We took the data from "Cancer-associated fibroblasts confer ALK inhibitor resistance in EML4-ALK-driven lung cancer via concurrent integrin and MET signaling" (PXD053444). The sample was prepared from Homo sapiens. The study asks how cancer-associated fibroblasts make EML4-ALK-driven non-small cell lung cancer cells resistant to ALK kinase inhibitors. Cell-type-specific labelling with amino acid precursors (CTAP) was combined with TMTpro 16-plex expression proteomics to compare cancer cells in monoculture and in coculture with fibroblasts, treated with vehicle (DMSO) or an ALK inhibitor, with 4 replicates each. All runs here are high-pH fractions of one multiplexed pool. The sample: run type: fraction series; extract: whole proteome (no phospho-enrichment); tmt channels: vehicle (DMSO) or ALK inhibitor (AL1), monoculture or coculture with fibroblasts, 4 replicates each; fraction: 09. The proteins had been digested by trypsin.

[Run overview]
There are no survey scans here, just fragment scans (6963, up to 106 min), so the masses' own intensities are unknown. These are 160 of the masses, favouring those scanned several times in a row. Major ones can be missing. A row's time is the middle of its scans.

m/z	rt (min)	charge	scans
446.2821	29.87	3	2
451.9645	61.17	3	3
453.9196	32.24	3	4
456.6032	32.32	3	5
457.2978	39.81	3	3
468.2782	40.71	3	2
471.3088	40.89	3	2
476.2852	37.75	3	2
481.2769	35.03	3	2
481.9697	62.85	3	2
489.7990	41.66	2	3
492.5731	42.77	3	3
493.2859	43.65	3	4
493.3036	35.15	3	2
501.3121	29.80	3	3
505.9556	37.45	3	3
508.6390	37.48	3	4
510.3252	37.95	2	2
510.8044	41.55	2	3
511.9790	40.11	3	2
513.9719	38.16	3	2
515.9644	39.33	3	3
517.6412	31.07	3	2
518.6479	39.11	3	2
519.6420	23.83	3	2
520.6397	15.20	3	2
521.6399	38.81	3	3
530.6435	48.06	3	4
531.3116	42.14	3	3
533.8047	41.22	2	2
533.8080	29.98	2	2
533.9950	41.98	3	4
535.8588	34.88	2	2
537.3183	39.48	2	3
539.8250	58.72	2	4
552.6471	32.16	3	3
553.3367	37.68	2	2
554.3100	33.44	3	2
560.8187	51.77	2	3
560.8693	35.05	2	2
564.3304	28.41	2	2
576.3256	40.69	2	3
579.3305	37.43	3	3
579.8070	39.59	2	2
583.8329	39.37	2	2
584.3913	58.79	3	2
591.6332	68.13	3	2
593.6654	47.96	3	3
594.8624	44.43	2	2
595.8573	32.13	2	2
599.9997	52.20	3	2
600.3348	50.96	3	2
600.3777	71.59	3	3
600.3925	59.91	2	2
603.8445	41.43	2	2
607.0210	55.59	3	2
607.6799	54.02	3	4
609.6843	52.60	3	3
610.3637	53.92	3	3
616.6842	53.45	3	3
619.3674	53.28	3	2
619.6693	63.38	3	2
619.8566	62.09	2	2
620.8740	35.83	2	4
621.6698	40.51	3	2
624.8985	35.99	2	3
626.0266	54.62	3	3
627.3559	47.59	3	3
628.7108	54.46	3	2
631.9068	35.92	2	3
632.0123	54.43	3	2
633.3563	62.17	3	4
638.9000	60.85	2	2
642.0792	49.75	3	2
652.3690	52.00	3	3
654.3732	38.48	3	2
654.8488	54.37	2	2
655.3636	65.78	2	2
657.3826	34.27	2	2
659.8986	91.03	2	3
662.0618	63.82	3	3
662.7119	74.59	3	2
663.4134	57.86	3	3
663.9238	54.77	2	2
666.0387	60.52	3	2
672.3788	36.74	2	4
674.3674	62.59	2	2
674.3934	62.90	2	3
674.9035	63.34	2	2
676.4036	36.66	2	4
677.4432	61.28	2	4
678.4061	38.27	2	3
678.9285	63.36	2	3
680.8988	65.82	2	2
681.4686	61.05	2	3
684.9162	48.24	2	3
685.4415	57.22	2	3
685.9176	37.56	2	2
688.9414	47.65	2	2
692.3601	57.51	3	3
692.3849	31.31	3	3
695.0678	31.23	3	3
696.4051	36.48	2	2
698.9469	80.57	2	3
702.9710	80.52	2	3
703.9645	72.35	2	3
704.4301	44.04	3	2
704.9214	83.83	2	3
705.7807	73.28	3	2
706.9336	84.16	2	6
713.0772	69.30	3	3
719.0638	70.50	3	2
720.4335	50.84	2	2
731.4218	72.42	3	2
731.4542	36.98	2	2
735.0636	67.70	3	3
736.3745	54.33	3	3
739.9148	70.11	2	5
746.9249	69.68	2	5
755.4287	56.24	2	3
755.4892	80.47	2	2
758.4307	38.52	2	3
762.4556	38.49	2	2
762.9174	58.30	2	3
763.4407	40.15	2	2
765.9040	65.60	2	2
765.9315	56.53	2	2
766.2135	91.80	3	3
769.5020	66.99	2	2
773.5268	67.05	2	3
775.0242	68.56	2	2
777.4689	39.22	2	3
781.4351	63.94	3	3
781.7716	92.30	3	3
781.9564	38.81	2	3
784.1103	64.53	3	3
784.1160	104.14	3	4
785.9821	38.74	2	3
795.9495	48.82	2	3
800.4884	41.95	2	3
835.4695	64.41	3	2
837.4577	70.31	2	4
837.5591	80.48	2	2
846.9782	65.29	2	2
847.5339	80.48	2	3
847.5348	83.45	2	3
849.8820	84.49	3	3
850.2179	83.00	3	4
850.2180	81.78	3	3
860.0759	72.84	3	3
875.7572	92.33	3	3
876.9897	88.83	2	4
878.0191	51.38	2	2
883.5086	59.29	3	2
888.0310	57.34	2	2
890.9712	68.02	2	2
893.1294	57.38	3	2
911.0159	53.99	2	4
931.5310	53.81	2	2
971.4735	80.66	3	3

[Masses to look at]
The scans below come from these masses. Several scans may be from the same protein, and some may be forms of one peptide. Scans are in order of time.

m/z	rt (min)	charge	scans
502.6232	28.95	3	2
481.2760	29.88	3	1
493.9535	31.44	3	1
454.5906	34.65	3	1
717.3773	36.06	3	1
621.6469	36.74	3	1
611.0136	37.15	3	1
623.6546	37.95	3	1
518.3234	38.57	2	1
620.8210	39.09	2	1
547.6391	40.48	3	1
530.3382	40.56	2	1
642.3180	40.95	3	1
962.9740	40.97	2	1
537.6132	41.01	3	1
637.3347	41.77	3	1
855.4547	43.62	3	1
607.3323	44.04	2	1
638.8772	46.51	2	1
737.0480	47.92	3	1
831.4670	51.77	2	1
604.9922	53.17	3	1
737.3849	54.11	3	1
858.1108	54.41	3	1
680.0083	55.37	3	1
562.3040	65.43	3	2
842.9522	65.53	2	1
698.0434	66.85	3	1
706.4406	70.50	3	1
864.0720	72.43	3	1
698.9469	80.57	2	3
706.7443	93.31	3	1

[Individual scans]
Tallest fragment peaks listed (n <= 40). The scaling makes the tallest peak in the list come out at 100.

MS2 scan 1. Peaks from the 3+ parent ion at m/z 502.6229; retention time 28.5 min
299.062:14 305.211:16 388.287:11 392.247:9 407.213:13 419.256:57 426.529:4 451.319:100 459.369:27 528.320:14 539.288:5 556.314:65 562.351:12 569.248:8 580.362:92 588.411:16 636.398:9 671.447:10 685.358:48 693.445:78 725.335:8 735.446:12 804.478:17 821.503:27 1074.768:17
Peak annotations:
* 305.211 = tag ion
* 407.213 = b4²⁺
* 419.256 = b1
* 451.319 = y1
* 528.320 = a2
* 539.288 = b2-NH3
* 556.314 = b2
* 562.351 = y2-H2O
* 580.362 = y2
* 685.358 = b3
* 693.445 = y3
* 804.478 = y4-NH3
* 821.503 = y4
Leading candidate: (tmtpro)-NHEQLEK(tmtpro) 99%
From: Pericentriolar material 1 protein (PCM1, Q15154)

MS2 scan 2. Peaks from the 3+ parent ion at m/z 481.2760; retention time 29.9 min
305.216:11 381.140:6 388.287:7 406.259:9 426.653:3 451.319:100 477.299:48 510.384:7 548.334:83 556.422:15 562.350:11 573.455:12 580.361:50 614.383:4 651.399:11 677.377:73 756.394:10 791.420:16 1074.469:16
Peak annotations:
* 305.216 = tag ion
* 406.259 = b1
* 451.319 = y1
* 477.299 = b2
* 548.334 = b3
* 562.350 = y2-H2O
* 580.361 = y2
* 651.399 = y3
* 677.377 = b4
* 791.420 = b5
Leading candidate: (tmtpro)-TAAENAEK(tmtpro) 99%
From: Leucine-rich repeat flightless-interacting protein 2 (LRRFIP2, Q9Y608)

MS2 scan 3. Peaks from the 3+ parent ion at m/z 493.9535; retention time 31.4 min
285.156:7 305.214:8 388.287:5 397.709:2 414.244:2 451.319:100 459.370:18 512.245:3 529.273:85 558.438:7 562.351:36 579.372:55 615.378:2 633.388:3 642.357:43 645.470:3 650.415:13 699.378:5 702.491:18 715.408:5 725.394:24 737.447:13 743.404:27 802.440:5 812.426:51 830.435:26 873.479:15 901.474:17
Peak annotations:
* 305.214 = tag ion
* 414.244 = b4
* 451.319 = y1
* 512.245 = b5-NH3
* 529.273 = b5
* 562.351 = y2-NH3
* 579.372 = y2
* 633.388 = y3-NH3
* 642.357 = b6
* 650.415 = y3
* 715.408 = a7
* 725.394 = b7-H2O
* 737.447 = y4
* 743.404 = b7
* 802.440 = a8
* 812.426 = b8-H2O
* 830.435 = b8
* 873.479 = a9
* 901.474 = b9
Leading candidate: RLGSDLTSAQK(tmtpro) 99%
From: Golgin subfamily A member 3 (GOLGA3, Q08378)

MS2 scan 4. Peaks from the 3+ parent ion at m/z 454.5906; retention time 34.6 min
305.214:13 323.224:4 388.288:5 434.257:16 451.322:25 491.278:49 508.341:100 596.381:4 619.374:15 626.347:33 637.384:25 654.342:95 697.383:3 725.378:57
Peak annotations:
* 305.214 = tag ion
* 434.257 = b1
* 451.322 = y1
* 491.278 = b2
* 508.341 = y2
* 619.374 = y3-H2O
* 626.347 = a3
* 637.384 = y3
* 654.342 = b3
* 697.383 = a4
* 725.378 = b4
Leading candidate: (tmtpro)-EGYAEGK(tmtpro) 99%
From: Peptidyl-prolyl cis-trans isomerase FKBP7 (FKBP7, Q9Y680)

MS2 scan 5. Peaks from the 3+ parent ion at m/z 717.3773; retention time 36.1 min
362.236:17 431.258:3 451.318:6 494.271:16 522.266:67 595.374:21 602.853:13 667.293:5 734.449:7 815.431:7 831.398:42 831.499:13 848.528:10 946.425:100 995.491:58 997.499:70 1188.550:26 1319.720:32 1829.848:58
Peak annotations:
* 362.236 = b1
* 451.318 = y1
* 494.271 = a2
* 522.266 = b2
* 595.374 = y3
* 602.853 = y8²⁺
* 667.293 = int. PPDDIE
* 734.449 = y4-NH3
* 831.398 = b5
* 831.499 = y5-NH3
* 848.528 = y5
* 946.425 = b6
* 1188.550 = b8
* 1319.720 = y9
Leading candidate: (tmtpro)-GC(cam)PPDDIENPRGSK(tmtpro) 99%
From: Integrin beta-1 (ITGB1, P05556)

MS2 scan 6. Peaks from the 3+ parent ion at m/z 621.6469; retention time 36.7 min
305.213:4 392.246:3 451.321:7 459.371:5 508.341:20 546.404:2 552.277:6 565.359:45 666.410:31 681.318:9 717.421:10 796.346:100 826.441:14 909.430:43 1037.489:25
Peak annotations:
* 305.213 = tag ion
* 392.246 = b1
* 451.321 = y1
* 508.341 = y2
* 552.277 = b2
* 565.359 = y3
* 666.410 = y4
* 681.318 = b3
* 796.346 = b4
* 826.441 = y5
* 909.430 = b5
* 1037.489 = b6
Leading candidate: (tmtpro)-SC(cam)EDIQC(cam)TGGK(tmtpro) 99%
From: Follistatin (FST, P19883)

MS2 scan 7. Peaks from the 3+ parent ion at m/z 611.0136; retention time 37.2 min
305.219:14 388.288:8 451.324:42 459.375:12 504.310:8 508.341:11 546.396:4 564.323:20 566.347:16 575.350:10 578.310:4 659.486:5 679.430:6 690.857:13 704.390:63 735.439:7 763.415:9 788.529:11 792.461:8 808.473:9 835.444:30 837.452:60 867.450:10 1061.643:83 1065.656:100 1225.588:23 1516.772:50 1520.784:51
Peak annotations:
* 451.324 = y1
* 504.310 = b2
* 564.323 = y6²⁺
* 566.347 = y2
* 575.350 = b3
* 679.430 = y3
* 690.857 = b9²⁺
* 704.390 = b4
* 808.473 = y4
* 867.450 = b5
Leading candidate: (tmtpro)-QAAEYREIDK(tmtpro) 99%
From: Phosphatidylinositol 3-kinase regulatory subunit alpha (PIK3R1, P27986)

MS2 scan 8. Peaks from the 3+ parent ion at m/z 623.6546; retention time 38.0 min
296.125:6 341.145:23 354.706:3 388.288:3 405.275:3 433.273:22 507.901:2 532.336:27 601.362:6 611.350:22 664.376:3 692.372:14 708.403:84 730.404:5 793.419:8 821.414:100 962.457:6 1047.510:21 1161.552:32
Peak annotations:
* 341.145 = int. PEN
* 354.706 = y3²⁺
* 405.275 = a1
* 433.273 = b1
* 532.336 = b2
* 611.350 = y2
* 664.376 = a3
* 692.372 = b3
* 708.403 = y3
* 793.419 = a4
* 821.414 = b4
* 1047.510 = b6
* 1161.552 = b7
Leading candidate: (tmtpro)-QVC(cam)EPENPC(cam)K(tmtpro) 99%
From: Thrombospondin-2 (THBS2, P35442)

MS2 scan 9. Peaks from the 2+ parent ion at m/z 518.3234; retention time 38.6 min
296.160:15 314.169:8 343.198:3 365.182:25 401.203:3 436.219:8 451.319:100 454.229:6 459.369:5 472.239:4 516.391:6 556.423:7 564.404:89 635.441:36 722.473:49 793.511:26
Peak annotations:
* 296.160 = b3-H2O
* 314.169 = b3
* 343.198 = int. LASA
* 401.203 = b4
* 451.319 = y1
* 454.229 = b5-H2O
* 472.239 = b5
* 564.404 = y2
* 635.441 = y3
* 722.473 = y4
* 793.511 = y5
Leading candidate: ELASALK(tmtpro) 95%
From: Annexin A2 (ANXA2, P07355) (or a close relative)

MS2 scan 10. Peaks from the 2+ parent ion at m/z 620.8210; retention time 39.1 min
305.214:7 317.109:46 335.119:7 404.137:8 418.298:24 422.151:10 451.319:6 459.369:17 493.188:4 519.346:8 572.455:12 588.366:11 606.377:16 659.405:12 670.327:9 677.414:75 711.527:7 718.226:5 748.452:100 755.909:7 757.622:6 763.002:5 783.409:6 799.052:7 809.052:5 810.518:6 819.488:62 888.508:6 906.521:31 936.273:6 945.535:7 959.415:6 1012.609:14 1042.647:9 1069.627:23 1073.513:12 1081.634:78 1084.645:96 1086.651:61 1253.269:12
Peak annotations:
* 305.214 = tag ion
* 317.109 = y4-H2O
* 335.119 = y4
* 404.137 = y5-H2O
* 418.298 = b1
* 422.151 = y5
* 493.188 = y6
* 519.346 = b2
* 588.366 = b3-H2O
* 606.377 = b3
* 659.405 = b4-H2O
* 677.414 = b4
* 748.452 = b5
* 819.488 = b6
* 888.508 = b7-H2O
* 906.521 = b7
* 945.535 = b8-H2O
Leading candidate: (tmtpro)-ITSAAASGGDS 99%
From: GRAM domain-containing protein 4 (GRAMD4, Q6IC98)

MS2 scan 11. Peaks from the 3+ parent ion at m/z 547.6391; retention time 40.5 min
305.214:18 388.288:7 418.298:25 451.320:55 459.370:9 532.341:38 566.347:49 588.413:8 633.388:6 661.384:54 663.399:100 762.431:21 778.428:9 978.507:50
Peak annotations:
* 305.214 = tag ion
* 418.298 = b1
* 451.320 = y1
* 532.341 = b2
* 566.347 = y2
* 633.388 = a3
* 661.384 = b3
* 663.399 = y3
* 762.431 = b4
* 778.428 = y4
* 978.507 = b6
Leading candidate: (tmtpro)-LNETTDPDK(tmtpro) 99%
From: Cysteine--tRNA ligase, cytoplasmic (CARS1, P49589)

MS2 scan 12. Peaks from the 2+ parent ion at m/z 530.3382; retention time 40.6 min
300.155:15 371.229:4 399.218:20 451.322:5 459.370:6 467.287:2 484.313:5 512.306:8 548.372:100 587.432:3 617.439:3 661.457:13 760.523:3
Peak annotations:
* 300.155 = b3
* 371.229 = a4
* 399.218 = b4
* 451.322 = y1
* 484.313 = a5
* 512.306 = b5
* 548.372 = y2
* 661.457 = y3
* 760.523 = y4
Leading candidate: AVEVLPK(tmtpro) 95%
From: Gelsolin (GSN, P06396)

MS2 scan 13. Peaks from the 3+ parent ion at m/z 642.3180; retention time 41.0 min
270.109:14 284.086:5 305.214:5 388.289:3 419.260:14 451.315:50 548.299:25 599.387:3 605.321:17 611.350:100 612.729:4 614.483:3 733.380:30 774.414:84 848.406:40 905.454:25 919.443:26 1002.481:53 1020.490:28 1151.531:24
Peak annotations:
* 305.214 = tag ion
* 419.260 = b1
* 451.315 = y1
* 548.299 = b2
* 605.321 = b3
* 611.350 = y2
* 733.380 = b4
* 774.414 = y3
* 848.406 = b5
* 905.454 = y4
* 919.443 = b6
* 1002.481 = b7-H2O
* 1020.490 = b7
* 1151.531 = b8
Leading candidate: (tmtpro)-NEGQDATMYC(cam)K(tmtpro) 99%
From: Neuroplastin (NPTN, Q9Y639)

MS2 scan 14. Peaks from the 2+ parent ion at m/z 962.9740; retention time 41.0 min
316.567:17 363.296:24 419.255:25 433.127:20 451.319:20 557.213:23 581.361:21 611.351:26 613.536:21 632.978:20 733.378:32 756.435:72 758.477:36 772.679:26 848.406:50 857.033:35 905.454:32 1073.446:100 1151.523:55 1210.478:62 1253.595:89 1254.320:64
Same neutral mass as scan 13, at another charge and at about the same time. Shared peaks include that scan's b1, b4, b5, b8, y1, y2 and y4.
Peak annotations:
* 419.255 = b1
* 451.319 = y1
* 611.351 = y2
* 733.378 = b4
* 848.406 = b5
* 905.454 = y4
* 1151.523 = b8
Leading candidate: (tmtpro)-NEGQDATMYC(cam)K(tmtpro) 99%
From: Neuroplastin (NPTN, Q9Y639)

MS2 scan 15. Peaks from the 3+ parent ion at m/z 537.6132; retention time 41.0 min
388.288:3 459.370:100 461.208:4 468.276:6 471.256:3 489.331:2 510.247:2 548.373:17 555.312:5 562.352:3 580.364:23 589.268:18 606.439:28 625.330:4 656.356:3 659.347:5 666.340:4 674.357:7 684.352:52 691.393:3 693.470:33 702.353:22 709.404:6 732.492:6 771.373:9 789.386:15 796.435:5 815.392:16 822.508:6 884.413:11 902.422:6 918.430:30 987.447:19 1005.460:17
Peak annotations:
* 468.276 = b1
* 555.312 = b2
* 562.352 = y2-H2O
* 580.364 = y2
* 656.356 = a3
* 666.340 = b3-H2O
* 684.352 = b3
* 691.393 = y3-H2O
* 709.404 = y3
* 796.435 = y4
* 815.392 = b4
* 884.413 = b5-H2O
* 902.422 = b5
Leading candidate: (tmtpro)-YSEMSEEK(tmtpro) 99%
From: U2 snRNP-associated SURP motif-containing protein (U2SURP, O15042)

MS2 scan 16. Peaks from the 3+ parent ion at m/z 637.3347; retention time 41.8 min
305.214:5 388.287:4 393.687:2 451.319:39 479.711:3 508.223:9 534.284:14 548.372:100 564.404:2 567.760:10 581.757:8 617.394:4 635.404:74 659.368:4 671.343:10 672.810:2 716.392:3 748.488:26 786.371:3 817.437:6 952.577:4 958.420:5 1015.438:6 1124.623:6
Peak annotations:
* 305.214 = tag ion
* 393.687 = b4²⁺
* 451.319 = y1
* 479.711 = b6²⁺
* 508.223 = b7²⁺
* 534.284 = b2
* 548.372 = y2
* 581.757 = b8²⁺
* 617.394 = y3-H2O
* 635.404 = y3
* 671.343 = b3
* 672.810 = b10-H2O²⁺
* 748.488 = y4
* 786.371 = b4
* 952.577 = y6
* 958.420 = b6
* 1015.438 = b7
* 1124.623 = y8
Leading candidate: (tmtpro)-NDHDGDGFISPK(tmtpro) 99%
From: Peptidyl-prolyl cis-trans isomerase FKBP7 (FKBP7, Q9Y680)

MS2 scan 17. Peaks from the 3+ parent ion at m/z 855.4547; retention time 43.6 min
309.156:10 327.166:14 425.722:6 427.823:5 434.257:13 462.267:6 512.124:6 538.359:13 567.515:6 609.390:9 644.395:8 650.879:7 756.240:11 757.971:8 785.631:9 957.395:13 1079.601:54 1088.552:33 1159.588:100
Peak annotations:
* 327.166 = int. PGAT
* 434.257 = b1
* 538.359 = y2
* 609.390 = y3
* 644.395 = b3
* 1079.601 = y9
* 1088.552 = b8
* 1159.588 = b9
Leading candidate: (tmtpro)-EPLSNDGAAPGATPASGSAASK(tmtpro) 90%
From: Vacuolar protein sorting-associated protein 11 homolog (VPS11, Q9H270)

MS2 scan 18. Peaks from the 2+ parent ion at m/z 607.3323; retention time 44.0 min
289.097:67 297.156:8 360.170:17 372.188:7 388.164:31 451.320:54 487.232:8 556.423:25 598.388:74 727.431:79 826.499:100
Peak annotations:
* 289.097 = b3
* 360.170 = a4
* 388.164 = b4
* 451.320 = y1
* 487.232 = b5
* 598.388 = y2
* 727.431 = y3
* 826.499 = y4
Leading candidate: GC(cam)AVVEFK(tmtpro) 99%
From: Heterogeneous nuclear ribonucleoprotein M (HNRNPM, P52272)

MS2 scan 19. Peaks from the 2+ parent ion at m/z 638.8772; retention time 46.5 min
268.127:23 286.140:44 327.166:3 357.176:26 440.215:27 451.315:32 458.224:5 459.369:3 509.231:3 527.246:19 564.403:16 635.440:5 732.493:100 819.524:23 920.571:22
Peak annotations:
* 268.127 = b3-H2O
* 286.140 = b3
* 357.176 = b4
* 440.215 = b5-H2O
* 451.315 = y1
* 458.224 = b5
* 527.246 = b6-H2O
* 564.403 = y2
* 635.440 = y3
* 732.493 = y4
* 819.524 = y5
* 920.571 = y6
Leading candidate: (ac)-ATAATSPALK(tmtpro) 99%
From: Conserved oligomeric Golgi complex subunit 1 (COG1, Q8WTW3)

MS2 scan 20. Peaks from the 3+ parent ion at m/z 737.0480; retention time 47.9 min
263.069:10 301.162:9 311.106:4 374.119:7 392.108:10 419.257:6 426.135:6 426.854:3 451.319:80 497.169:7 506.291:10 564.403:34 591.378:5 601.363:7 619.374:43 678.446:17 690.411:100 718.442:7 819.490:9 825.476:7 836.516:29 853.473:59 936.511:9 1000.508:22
Peak annotations:
* 263.069 = int. M(ox)D
* 311.106 = int. YM(ox)
* 374.119 = int. DEE
* 392.108 = int. M(ox)DE
* 419.257 = b1
* 426.135 = int. YM(ox)D
* 451.319 = y1
* 497.169 = int. AYM(ox)D
* 506.291 = b2
* 564.403 = y2
* 591.378 = a3
* 601.363 = b3-H2O
* 619.374 = b3
* 678.446 = y3
* 690.411 = b4
* 718.442 = y4-NH3
* 819.490 = y5-NH3
* 825.476 = a5
* 836.516 = y5
* 853.473 = b5
* 936.511 = b6-CH4SO
* 1000.508 = b6
Leading candidate: (tmtpro)-NSIAYM(ox)DEETGNLK(tmtpro) 99%
From: Collagen alpha-2(I) chain (COL1A2, P08123)

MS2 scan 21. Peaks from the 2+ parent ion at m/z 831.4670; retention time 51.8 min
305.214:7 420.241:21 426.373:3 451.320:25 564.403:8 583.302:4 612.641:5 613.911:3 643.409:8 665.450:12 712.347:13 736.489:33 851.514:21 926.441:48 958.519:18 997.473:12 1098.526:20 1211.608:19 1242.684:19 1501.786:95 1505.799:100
Peak annotations:
* 305.214 = tag ion
* 420.241 = b1
* 451.320 = y1
* 564.403 = y2
* 583.302 = b2
* 665.450 = y3
* 712.347 = b3
* 736.489 = y4
* 851.514 = y5
* 926.441 = b5
* 997.473 = b6
* 1098.526 = b7
* 1211.608 = b8
* 1242.684 = y8
Leading candidate: (tmtpro)-DYEVDATLK(tmtpro) 99%
From: Collagen alpha-2(I) chain (COL1A2, P08123)

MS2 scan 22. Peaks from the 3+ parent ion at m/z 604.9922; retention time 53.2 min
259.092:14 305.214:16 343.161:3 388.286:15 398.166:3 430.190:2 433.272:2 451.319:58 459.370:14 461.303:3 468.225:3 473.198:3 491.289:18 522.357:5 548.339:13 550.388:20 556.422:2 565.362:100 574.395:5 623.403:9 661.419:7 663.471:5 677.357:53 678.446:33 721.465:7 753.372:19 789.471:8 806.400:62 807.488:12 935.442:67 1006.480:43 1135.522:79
Peak annotations:
* 259.092 = int. EE
* 305.214 = tag ion
* 451.319 = y1
* 491.289 = b1
* 548.339 = y2-NH3
* 565.362 = y2
* 661.419 = y3-NH3
* 677.357 = b3
* 678.446 = y3
* 789.471 = y4-H2O
* 806.400 = b4
* 807.488 = y4
* 935.442 = b5
* 1006.480 = b6
* 1135.522 = b7
Leading candidate: (tmtpro)-WGEEEAELNK(tmtpro) 99%
From: Cysteine--tRNA ligase, cytoplasmic (CARS1, P49589)

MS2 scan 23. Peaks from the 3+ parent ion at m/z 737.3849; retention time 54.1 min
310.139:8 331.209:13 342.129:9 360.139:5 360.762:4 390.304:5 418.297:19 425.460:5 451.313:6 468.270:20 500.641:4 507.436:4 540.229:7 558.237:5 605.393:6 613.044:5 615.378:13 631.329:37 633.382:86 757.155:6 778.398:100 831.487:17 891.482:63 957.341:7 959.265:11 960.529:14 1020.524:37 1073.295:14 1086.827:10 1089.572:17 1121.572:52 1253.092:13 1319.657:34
Peak annotations:
* 331.209 = y3
* 342.129 = int. TEE-H2O
* 360.139 = int. TEE
* 390.304 = a1
* 418.297 = b1
* 468.270 = y4
* 558.237 = int. PTEET
* 605.393 = a3
* 615.378 = b3-H2O
* 631.329 = y5
* 633.382 = b3
* 778.398 = y6
* 831.487 = b5
* 891.482 = y7
* 960.529 = b6
* 1020.524 = y8
* 1089.572 = b7
* 1121.572 = y9
* 1319.657 = b9
Leading candidate: (tmtpro)-IQSPTEETEIFYHRGV 99%
From: Sideroflexin-4 (SFXN4, Q6P4A7)

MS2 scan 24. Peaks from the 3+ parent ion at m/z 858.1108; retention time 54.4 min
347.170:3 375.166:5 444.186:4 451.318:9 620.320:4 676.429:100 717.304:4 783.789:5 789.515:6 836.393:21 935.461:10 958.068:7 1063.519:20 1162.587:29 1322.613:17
Peak annotations:
* 375.166 = int. PNY
* 451.318 = y1
* 620.320 = b3
* 676.429 = y3
* 789.515 = y4
* 836.393 = b5
* 935.461 = b6
* 1063.519 = b7
* 1162.587 = b8
* 1322.613 = b9
Leading candidate: (tmtpro)-EADTDVQVC(cam)PNYSIPQK(tmtpro) 99%
From: tRNA (guanine(27)-N(2))-dimethyltransferase (TRMT1L, Q7Z2T5)

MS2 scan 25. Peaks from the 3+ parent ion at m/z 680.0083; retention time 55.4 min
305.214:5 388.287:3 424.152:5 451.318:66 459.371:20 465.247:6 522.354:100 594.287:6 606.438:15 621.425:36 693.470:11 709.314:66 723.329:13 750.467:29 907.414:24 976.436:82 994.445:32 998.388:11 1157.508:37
Peak annotations:
* 305.214 = tag ion
* 424.152 = int. YME
* 451.318 = y1
* 465.247 = b1
* 522.354 = y2
* 594.287 = b2
* 621.425 = y3
* 709.314 = b3
* 750.467 = y4
* 907.414 = b5
* 976.436 = b6-H2O
* 994.445 = b6
* 1157.508 = b7
Leading candidate: (tmtpro)-C(cam)EDPTSYMEVAK(tmtpro) 99%
From: Proton-coupled zinc antiporter SLC30A1 (SLC30A1, Q9Y6M5)

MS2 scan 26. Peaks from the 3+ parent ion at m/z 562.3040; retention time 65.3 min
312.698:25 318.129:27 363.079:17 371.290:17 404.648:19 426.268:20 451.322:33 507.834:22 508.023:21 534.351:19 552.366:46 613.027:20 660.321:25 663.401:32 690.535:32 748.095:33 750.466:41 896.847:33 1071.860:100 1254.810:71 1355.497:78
Peak annotations: no ion series assigned
Leading candidate: not identified

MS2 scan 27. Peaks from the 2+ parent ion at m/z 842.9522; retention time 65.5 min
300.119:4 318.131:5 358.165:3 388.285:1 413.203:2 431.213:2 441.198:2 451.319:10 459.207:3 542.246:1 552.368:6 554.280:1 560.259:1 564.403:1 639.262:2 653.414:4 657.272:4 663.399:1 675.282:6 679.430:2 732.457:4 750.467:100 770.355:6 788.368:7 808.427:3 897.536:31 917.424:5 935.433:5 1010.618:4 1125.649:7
Peak annotations:
* 300.119 = b3-H2O
* 318.131 = b3
* 413.203 = b4-H2O
* 431.213 = b4
* 451.319 = y1
* 459.207 = int. DTLE
* 542.246 = b5-H2O
* 552.368 = y2
* 560.259 = b5
* 653.414 = y3
* 657.272 = b6-H2O
* 675.282 = b6
* 732.457 = y4-H2O
* 750.467 = y4
* 770.355 = b7-H2O
* 788.368 = b7
* 897.536 = y5
* 917.424 = b8-H2O
* 935.433 = b8
* 1010.618 = y6
* 1125.649 = y7
Leading candidate: TDTLEDLFPTTK(tmtpro) 99%
From: X-ray repair cross-complementing protein 5 (XRCC5, P13010)

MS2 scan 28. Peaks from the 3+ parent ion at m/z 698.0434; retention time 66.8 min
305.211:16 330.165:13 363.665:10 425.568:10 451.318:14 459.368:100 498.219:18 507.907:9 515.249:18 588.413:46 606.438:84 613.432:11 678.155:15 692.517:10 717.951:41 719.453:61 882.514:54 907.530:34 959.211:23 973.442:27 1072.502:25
Peak annotations: no ion series assigned
Leading candidate: no reliable match

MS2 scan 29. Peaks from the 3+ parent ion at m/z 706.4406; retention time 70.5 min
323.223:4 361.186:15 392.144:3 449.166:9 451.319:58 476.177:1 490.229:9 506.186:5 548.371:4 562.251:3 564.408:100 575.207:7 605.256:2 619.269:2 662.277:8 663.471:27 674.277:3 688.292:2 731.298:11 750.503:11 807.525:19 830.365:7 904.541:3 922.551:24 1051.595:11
Peak annotations: no ion series assigned
Leading candidate: no confident match

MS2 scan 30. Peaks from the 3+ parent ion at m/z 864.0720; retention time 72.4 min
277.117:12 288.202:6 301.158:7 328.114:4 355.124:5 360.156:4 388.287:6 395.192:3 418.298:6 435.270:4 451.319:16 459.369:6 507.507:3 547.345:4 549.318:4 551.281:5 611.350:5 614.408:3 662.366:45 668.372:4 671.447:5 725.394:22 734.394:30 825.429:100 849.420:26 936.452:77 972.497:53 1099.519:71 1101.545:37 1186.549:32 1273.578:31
Peak annotations:
* 277.117 = int. FE
* 288.202 = y2
* 418.298 = b1
* 435.270 = y3
* 547.345 = b2
* 549.318 = y4
* 662.366 = b3
* 734.394 = y6
* 825.429 = b4
* 849.420 = y7
* 936.452 = y8
* 972.497 = b5
* 1099.519 = y9
* 1101.545 = b6
* 1186.549 = y10
* 1273.578 = y11
Leading candidate: (tmtpro)-LEDYFETDSSYSDANNFIR 99%
From: Tyrosine-protein kinase FRK (FRK, P42685)

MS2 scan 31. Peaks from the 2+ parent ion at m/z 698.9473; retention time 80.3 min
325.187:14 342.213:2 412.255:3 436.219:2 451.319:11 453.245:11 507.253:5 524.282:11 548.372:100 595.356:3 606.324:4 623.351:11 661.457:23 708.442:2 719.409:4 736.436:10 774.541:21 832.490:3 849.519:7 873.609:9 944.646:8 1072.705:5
Peak annotations:
* 451.319 = y1
* 548.372 = y2
* 595.356 = a3
* 606.324 = b3-NH3
* 623.351 = b3
* 661.457 = y3
* 708.442 = a4
* 719.409 = b4-NH3
* 736.436 = b4
* 774.541 = y4
* 832.490 = b5-NH3
* 849.519 = b5
Leading candidate: (tmtpro)-FGNILPK(tmtpro) 95%
From: Glucosylceramide transporter ABCA12 (ABCA12, Q86UK0)

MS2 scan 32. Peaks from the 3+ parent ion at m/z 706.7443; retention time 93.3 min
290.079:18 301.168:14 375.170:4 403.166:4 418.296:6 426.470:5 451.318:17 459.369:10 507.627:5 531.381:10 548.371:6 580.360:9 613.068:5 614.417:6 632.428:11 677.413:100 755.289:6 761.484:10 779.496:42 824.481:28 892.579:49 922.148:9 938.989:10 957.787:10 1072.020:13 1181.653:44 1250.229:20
Peak annotations:
* 290.079 = int. C(cam)E
* 403.166 = int. IC(cam)E
* 418.296 = b1
* 451.318 = y1
* 531.381 = b2
* 580.360 = y2
* 614.417 = b3-H2O
* 632.428 = b3
* 677.413 = y3
* 761.484 = b4-H2O
* 779.496 = b4
* 824.481 = y4
* 892.579 = b5
* 1181.653 = b7
Leading candidate: (tmtpro)-LITFIC(cam)EIFPEK(tmtpro) 99%
From: Exportin-4 (XPO4, Q9C0E2)

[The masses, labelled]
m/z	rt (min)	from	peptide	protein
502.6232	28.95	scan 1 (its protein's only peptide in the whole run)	(tmtpro)-NHEQLEK(tmtpro)	PCM1 (rests on one peptide)
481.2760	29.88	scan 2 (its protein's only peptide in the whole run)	(tmtpro)-TAAENAEK(tmtpro)	LRRFIP2 (rests on one peptide)
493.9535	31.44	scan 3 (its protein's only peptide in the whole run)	RLGSDLTSAQK(tmtpro)	GOLGA3 (rests on one peptide)
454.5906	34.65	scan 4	(tmtpro)-EGYAEGK(tmtpro)	FKBP7
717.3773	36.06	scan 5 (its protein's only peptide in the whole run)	(tmtpro)-GC(cam)PPDDIENPRGSK(tmtpro)	ITGB1 (rests on one peptide)
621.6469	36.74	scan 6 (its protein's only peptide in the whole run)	(tmtpro)-SC(cam)EDIQC(cam)TGGK(tmtpro)	FST (rests on one peptide)
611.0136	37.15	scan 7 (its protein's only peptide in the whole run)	(tmtpro)-QAAEYREIDK(tmtpro)	PIK3R1 (rests on one peptide)
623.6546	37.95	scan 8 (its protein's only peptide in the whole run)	(tmtpro)-QVC(cam)EPENPC(cam)K(tmtpro)	THBS2 (rests on one peptide)
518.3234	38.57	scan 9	ELASALK(tmtpro)	ANXA2 (or a close relative)
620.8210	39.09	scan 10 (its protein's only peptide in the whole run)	(tmtpro)-ITSAAASGGDS	GRAMD4 (rests on one peptide)
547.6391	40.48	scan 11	(tmtpro)-LNETTDPDK(tmtpro)	CARS1
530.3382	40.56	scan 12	AVEVLPK(tmtpro)	GSN
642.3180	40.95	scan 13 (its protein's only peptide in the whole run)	(tmtpro)-NEGQDATMYC(cam)K(tmtpro)	NPTN (rests on one peptide)
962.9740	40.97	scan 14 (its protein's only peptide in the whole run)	(tmtpro)-NEGQDATMYC(cam)K(tmtpro)	NPTN (rests on one peptide)
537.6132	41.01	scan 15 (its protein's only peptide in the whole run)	(tmtpro)-YSEMSEEK(tmtpro)	U2SURP (rests on one peptide)
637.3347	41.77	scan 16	(tmtpro)-NDHDGDGFISPK(tmtpro)	FKBP7
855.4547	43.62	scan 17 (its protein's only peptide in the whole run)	(tmtpro)-EPLSNDGAAPGATPASGSAASK(tmtpro)	VPS11 (rests on one peptide)
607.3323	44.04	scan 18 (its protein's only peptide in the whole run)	GC(cam)AVVEFK(tmtpro)	HNRNPM (rests on one peptide)
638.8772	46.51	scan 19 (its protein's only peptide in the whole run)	(ac)-ATAATSPALK(tmtpro)	COG1 (rests on one peptide)
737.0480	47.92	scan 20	(tmtpro)-NSIAYM(ox)DEETGNLK(tmtpro)	COL1A2
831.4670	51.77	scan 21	(tmtpro)-DYEVDATLK(tmtpro)	COL1A2
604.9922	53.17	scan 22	(tmtpro)-WGEEEAELNK(tmtpro)	CARS1
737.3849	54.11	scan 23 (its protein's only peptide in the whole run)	(tmtpro)-IQSPTEETEIFYHRGV	SFXN4 (rests on one peptide)
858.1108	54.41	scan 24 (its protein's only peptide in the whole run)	(tmtpro)-EADTDVQVC(cam)PNYSIPQK(tmtpro)	TRMT1L (rests on one peptide)
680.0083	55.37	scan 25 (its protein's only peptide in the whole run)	(tmtpro)-C(cam)EDPTSYMEVAK(tmtpro)	SLC30A1 (rests on one peptide)
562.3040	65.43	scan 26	not assigned	-
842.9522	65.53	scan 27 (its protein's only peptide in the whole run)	TDTLEDLFPTTK(tmtpro)	XRCC5 (rests on one peptide)
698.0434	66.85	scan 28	not assigned	-
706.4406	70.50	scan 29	not assigned	-
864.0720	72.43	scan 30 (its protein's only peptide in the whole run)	(tmtpro)-LEDYFETDSSYSDANNFIR	FRK (rests on one peptide)
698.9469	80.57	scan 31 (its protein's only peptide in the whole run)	(tmtpro)-FGNILPK(tmtpro)	ABCA12 (rests on one peptide)
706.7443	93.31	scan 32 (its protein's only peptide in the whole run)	(tmtpro)-LITFIC(cam)EIFPEK(tmtpro)	XPO4 (rests on one peptide)

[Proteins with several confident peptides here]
- Scans 4 and 16: 2 peptides of Peptidyl-prolyl cis-trans isomerase FKBP7 (FKBP7, Q9Y680). These scans cover residues 122-128 and 201-212 of its 222 residues.
- Scans 11 and 22: 2 peptides of Cysteine--tRNA ligase, cytoplasmic (CARS1, P49589). These scans cover residues 140-148 and 483-492 of its 748 residues.
- Scans 20 and 21: 2 peptides of Collagen alpha-2(I) chain (COL1A2, P08123). These scans cover residues 1132-1140 and 1274-1287 of its 1366 residues.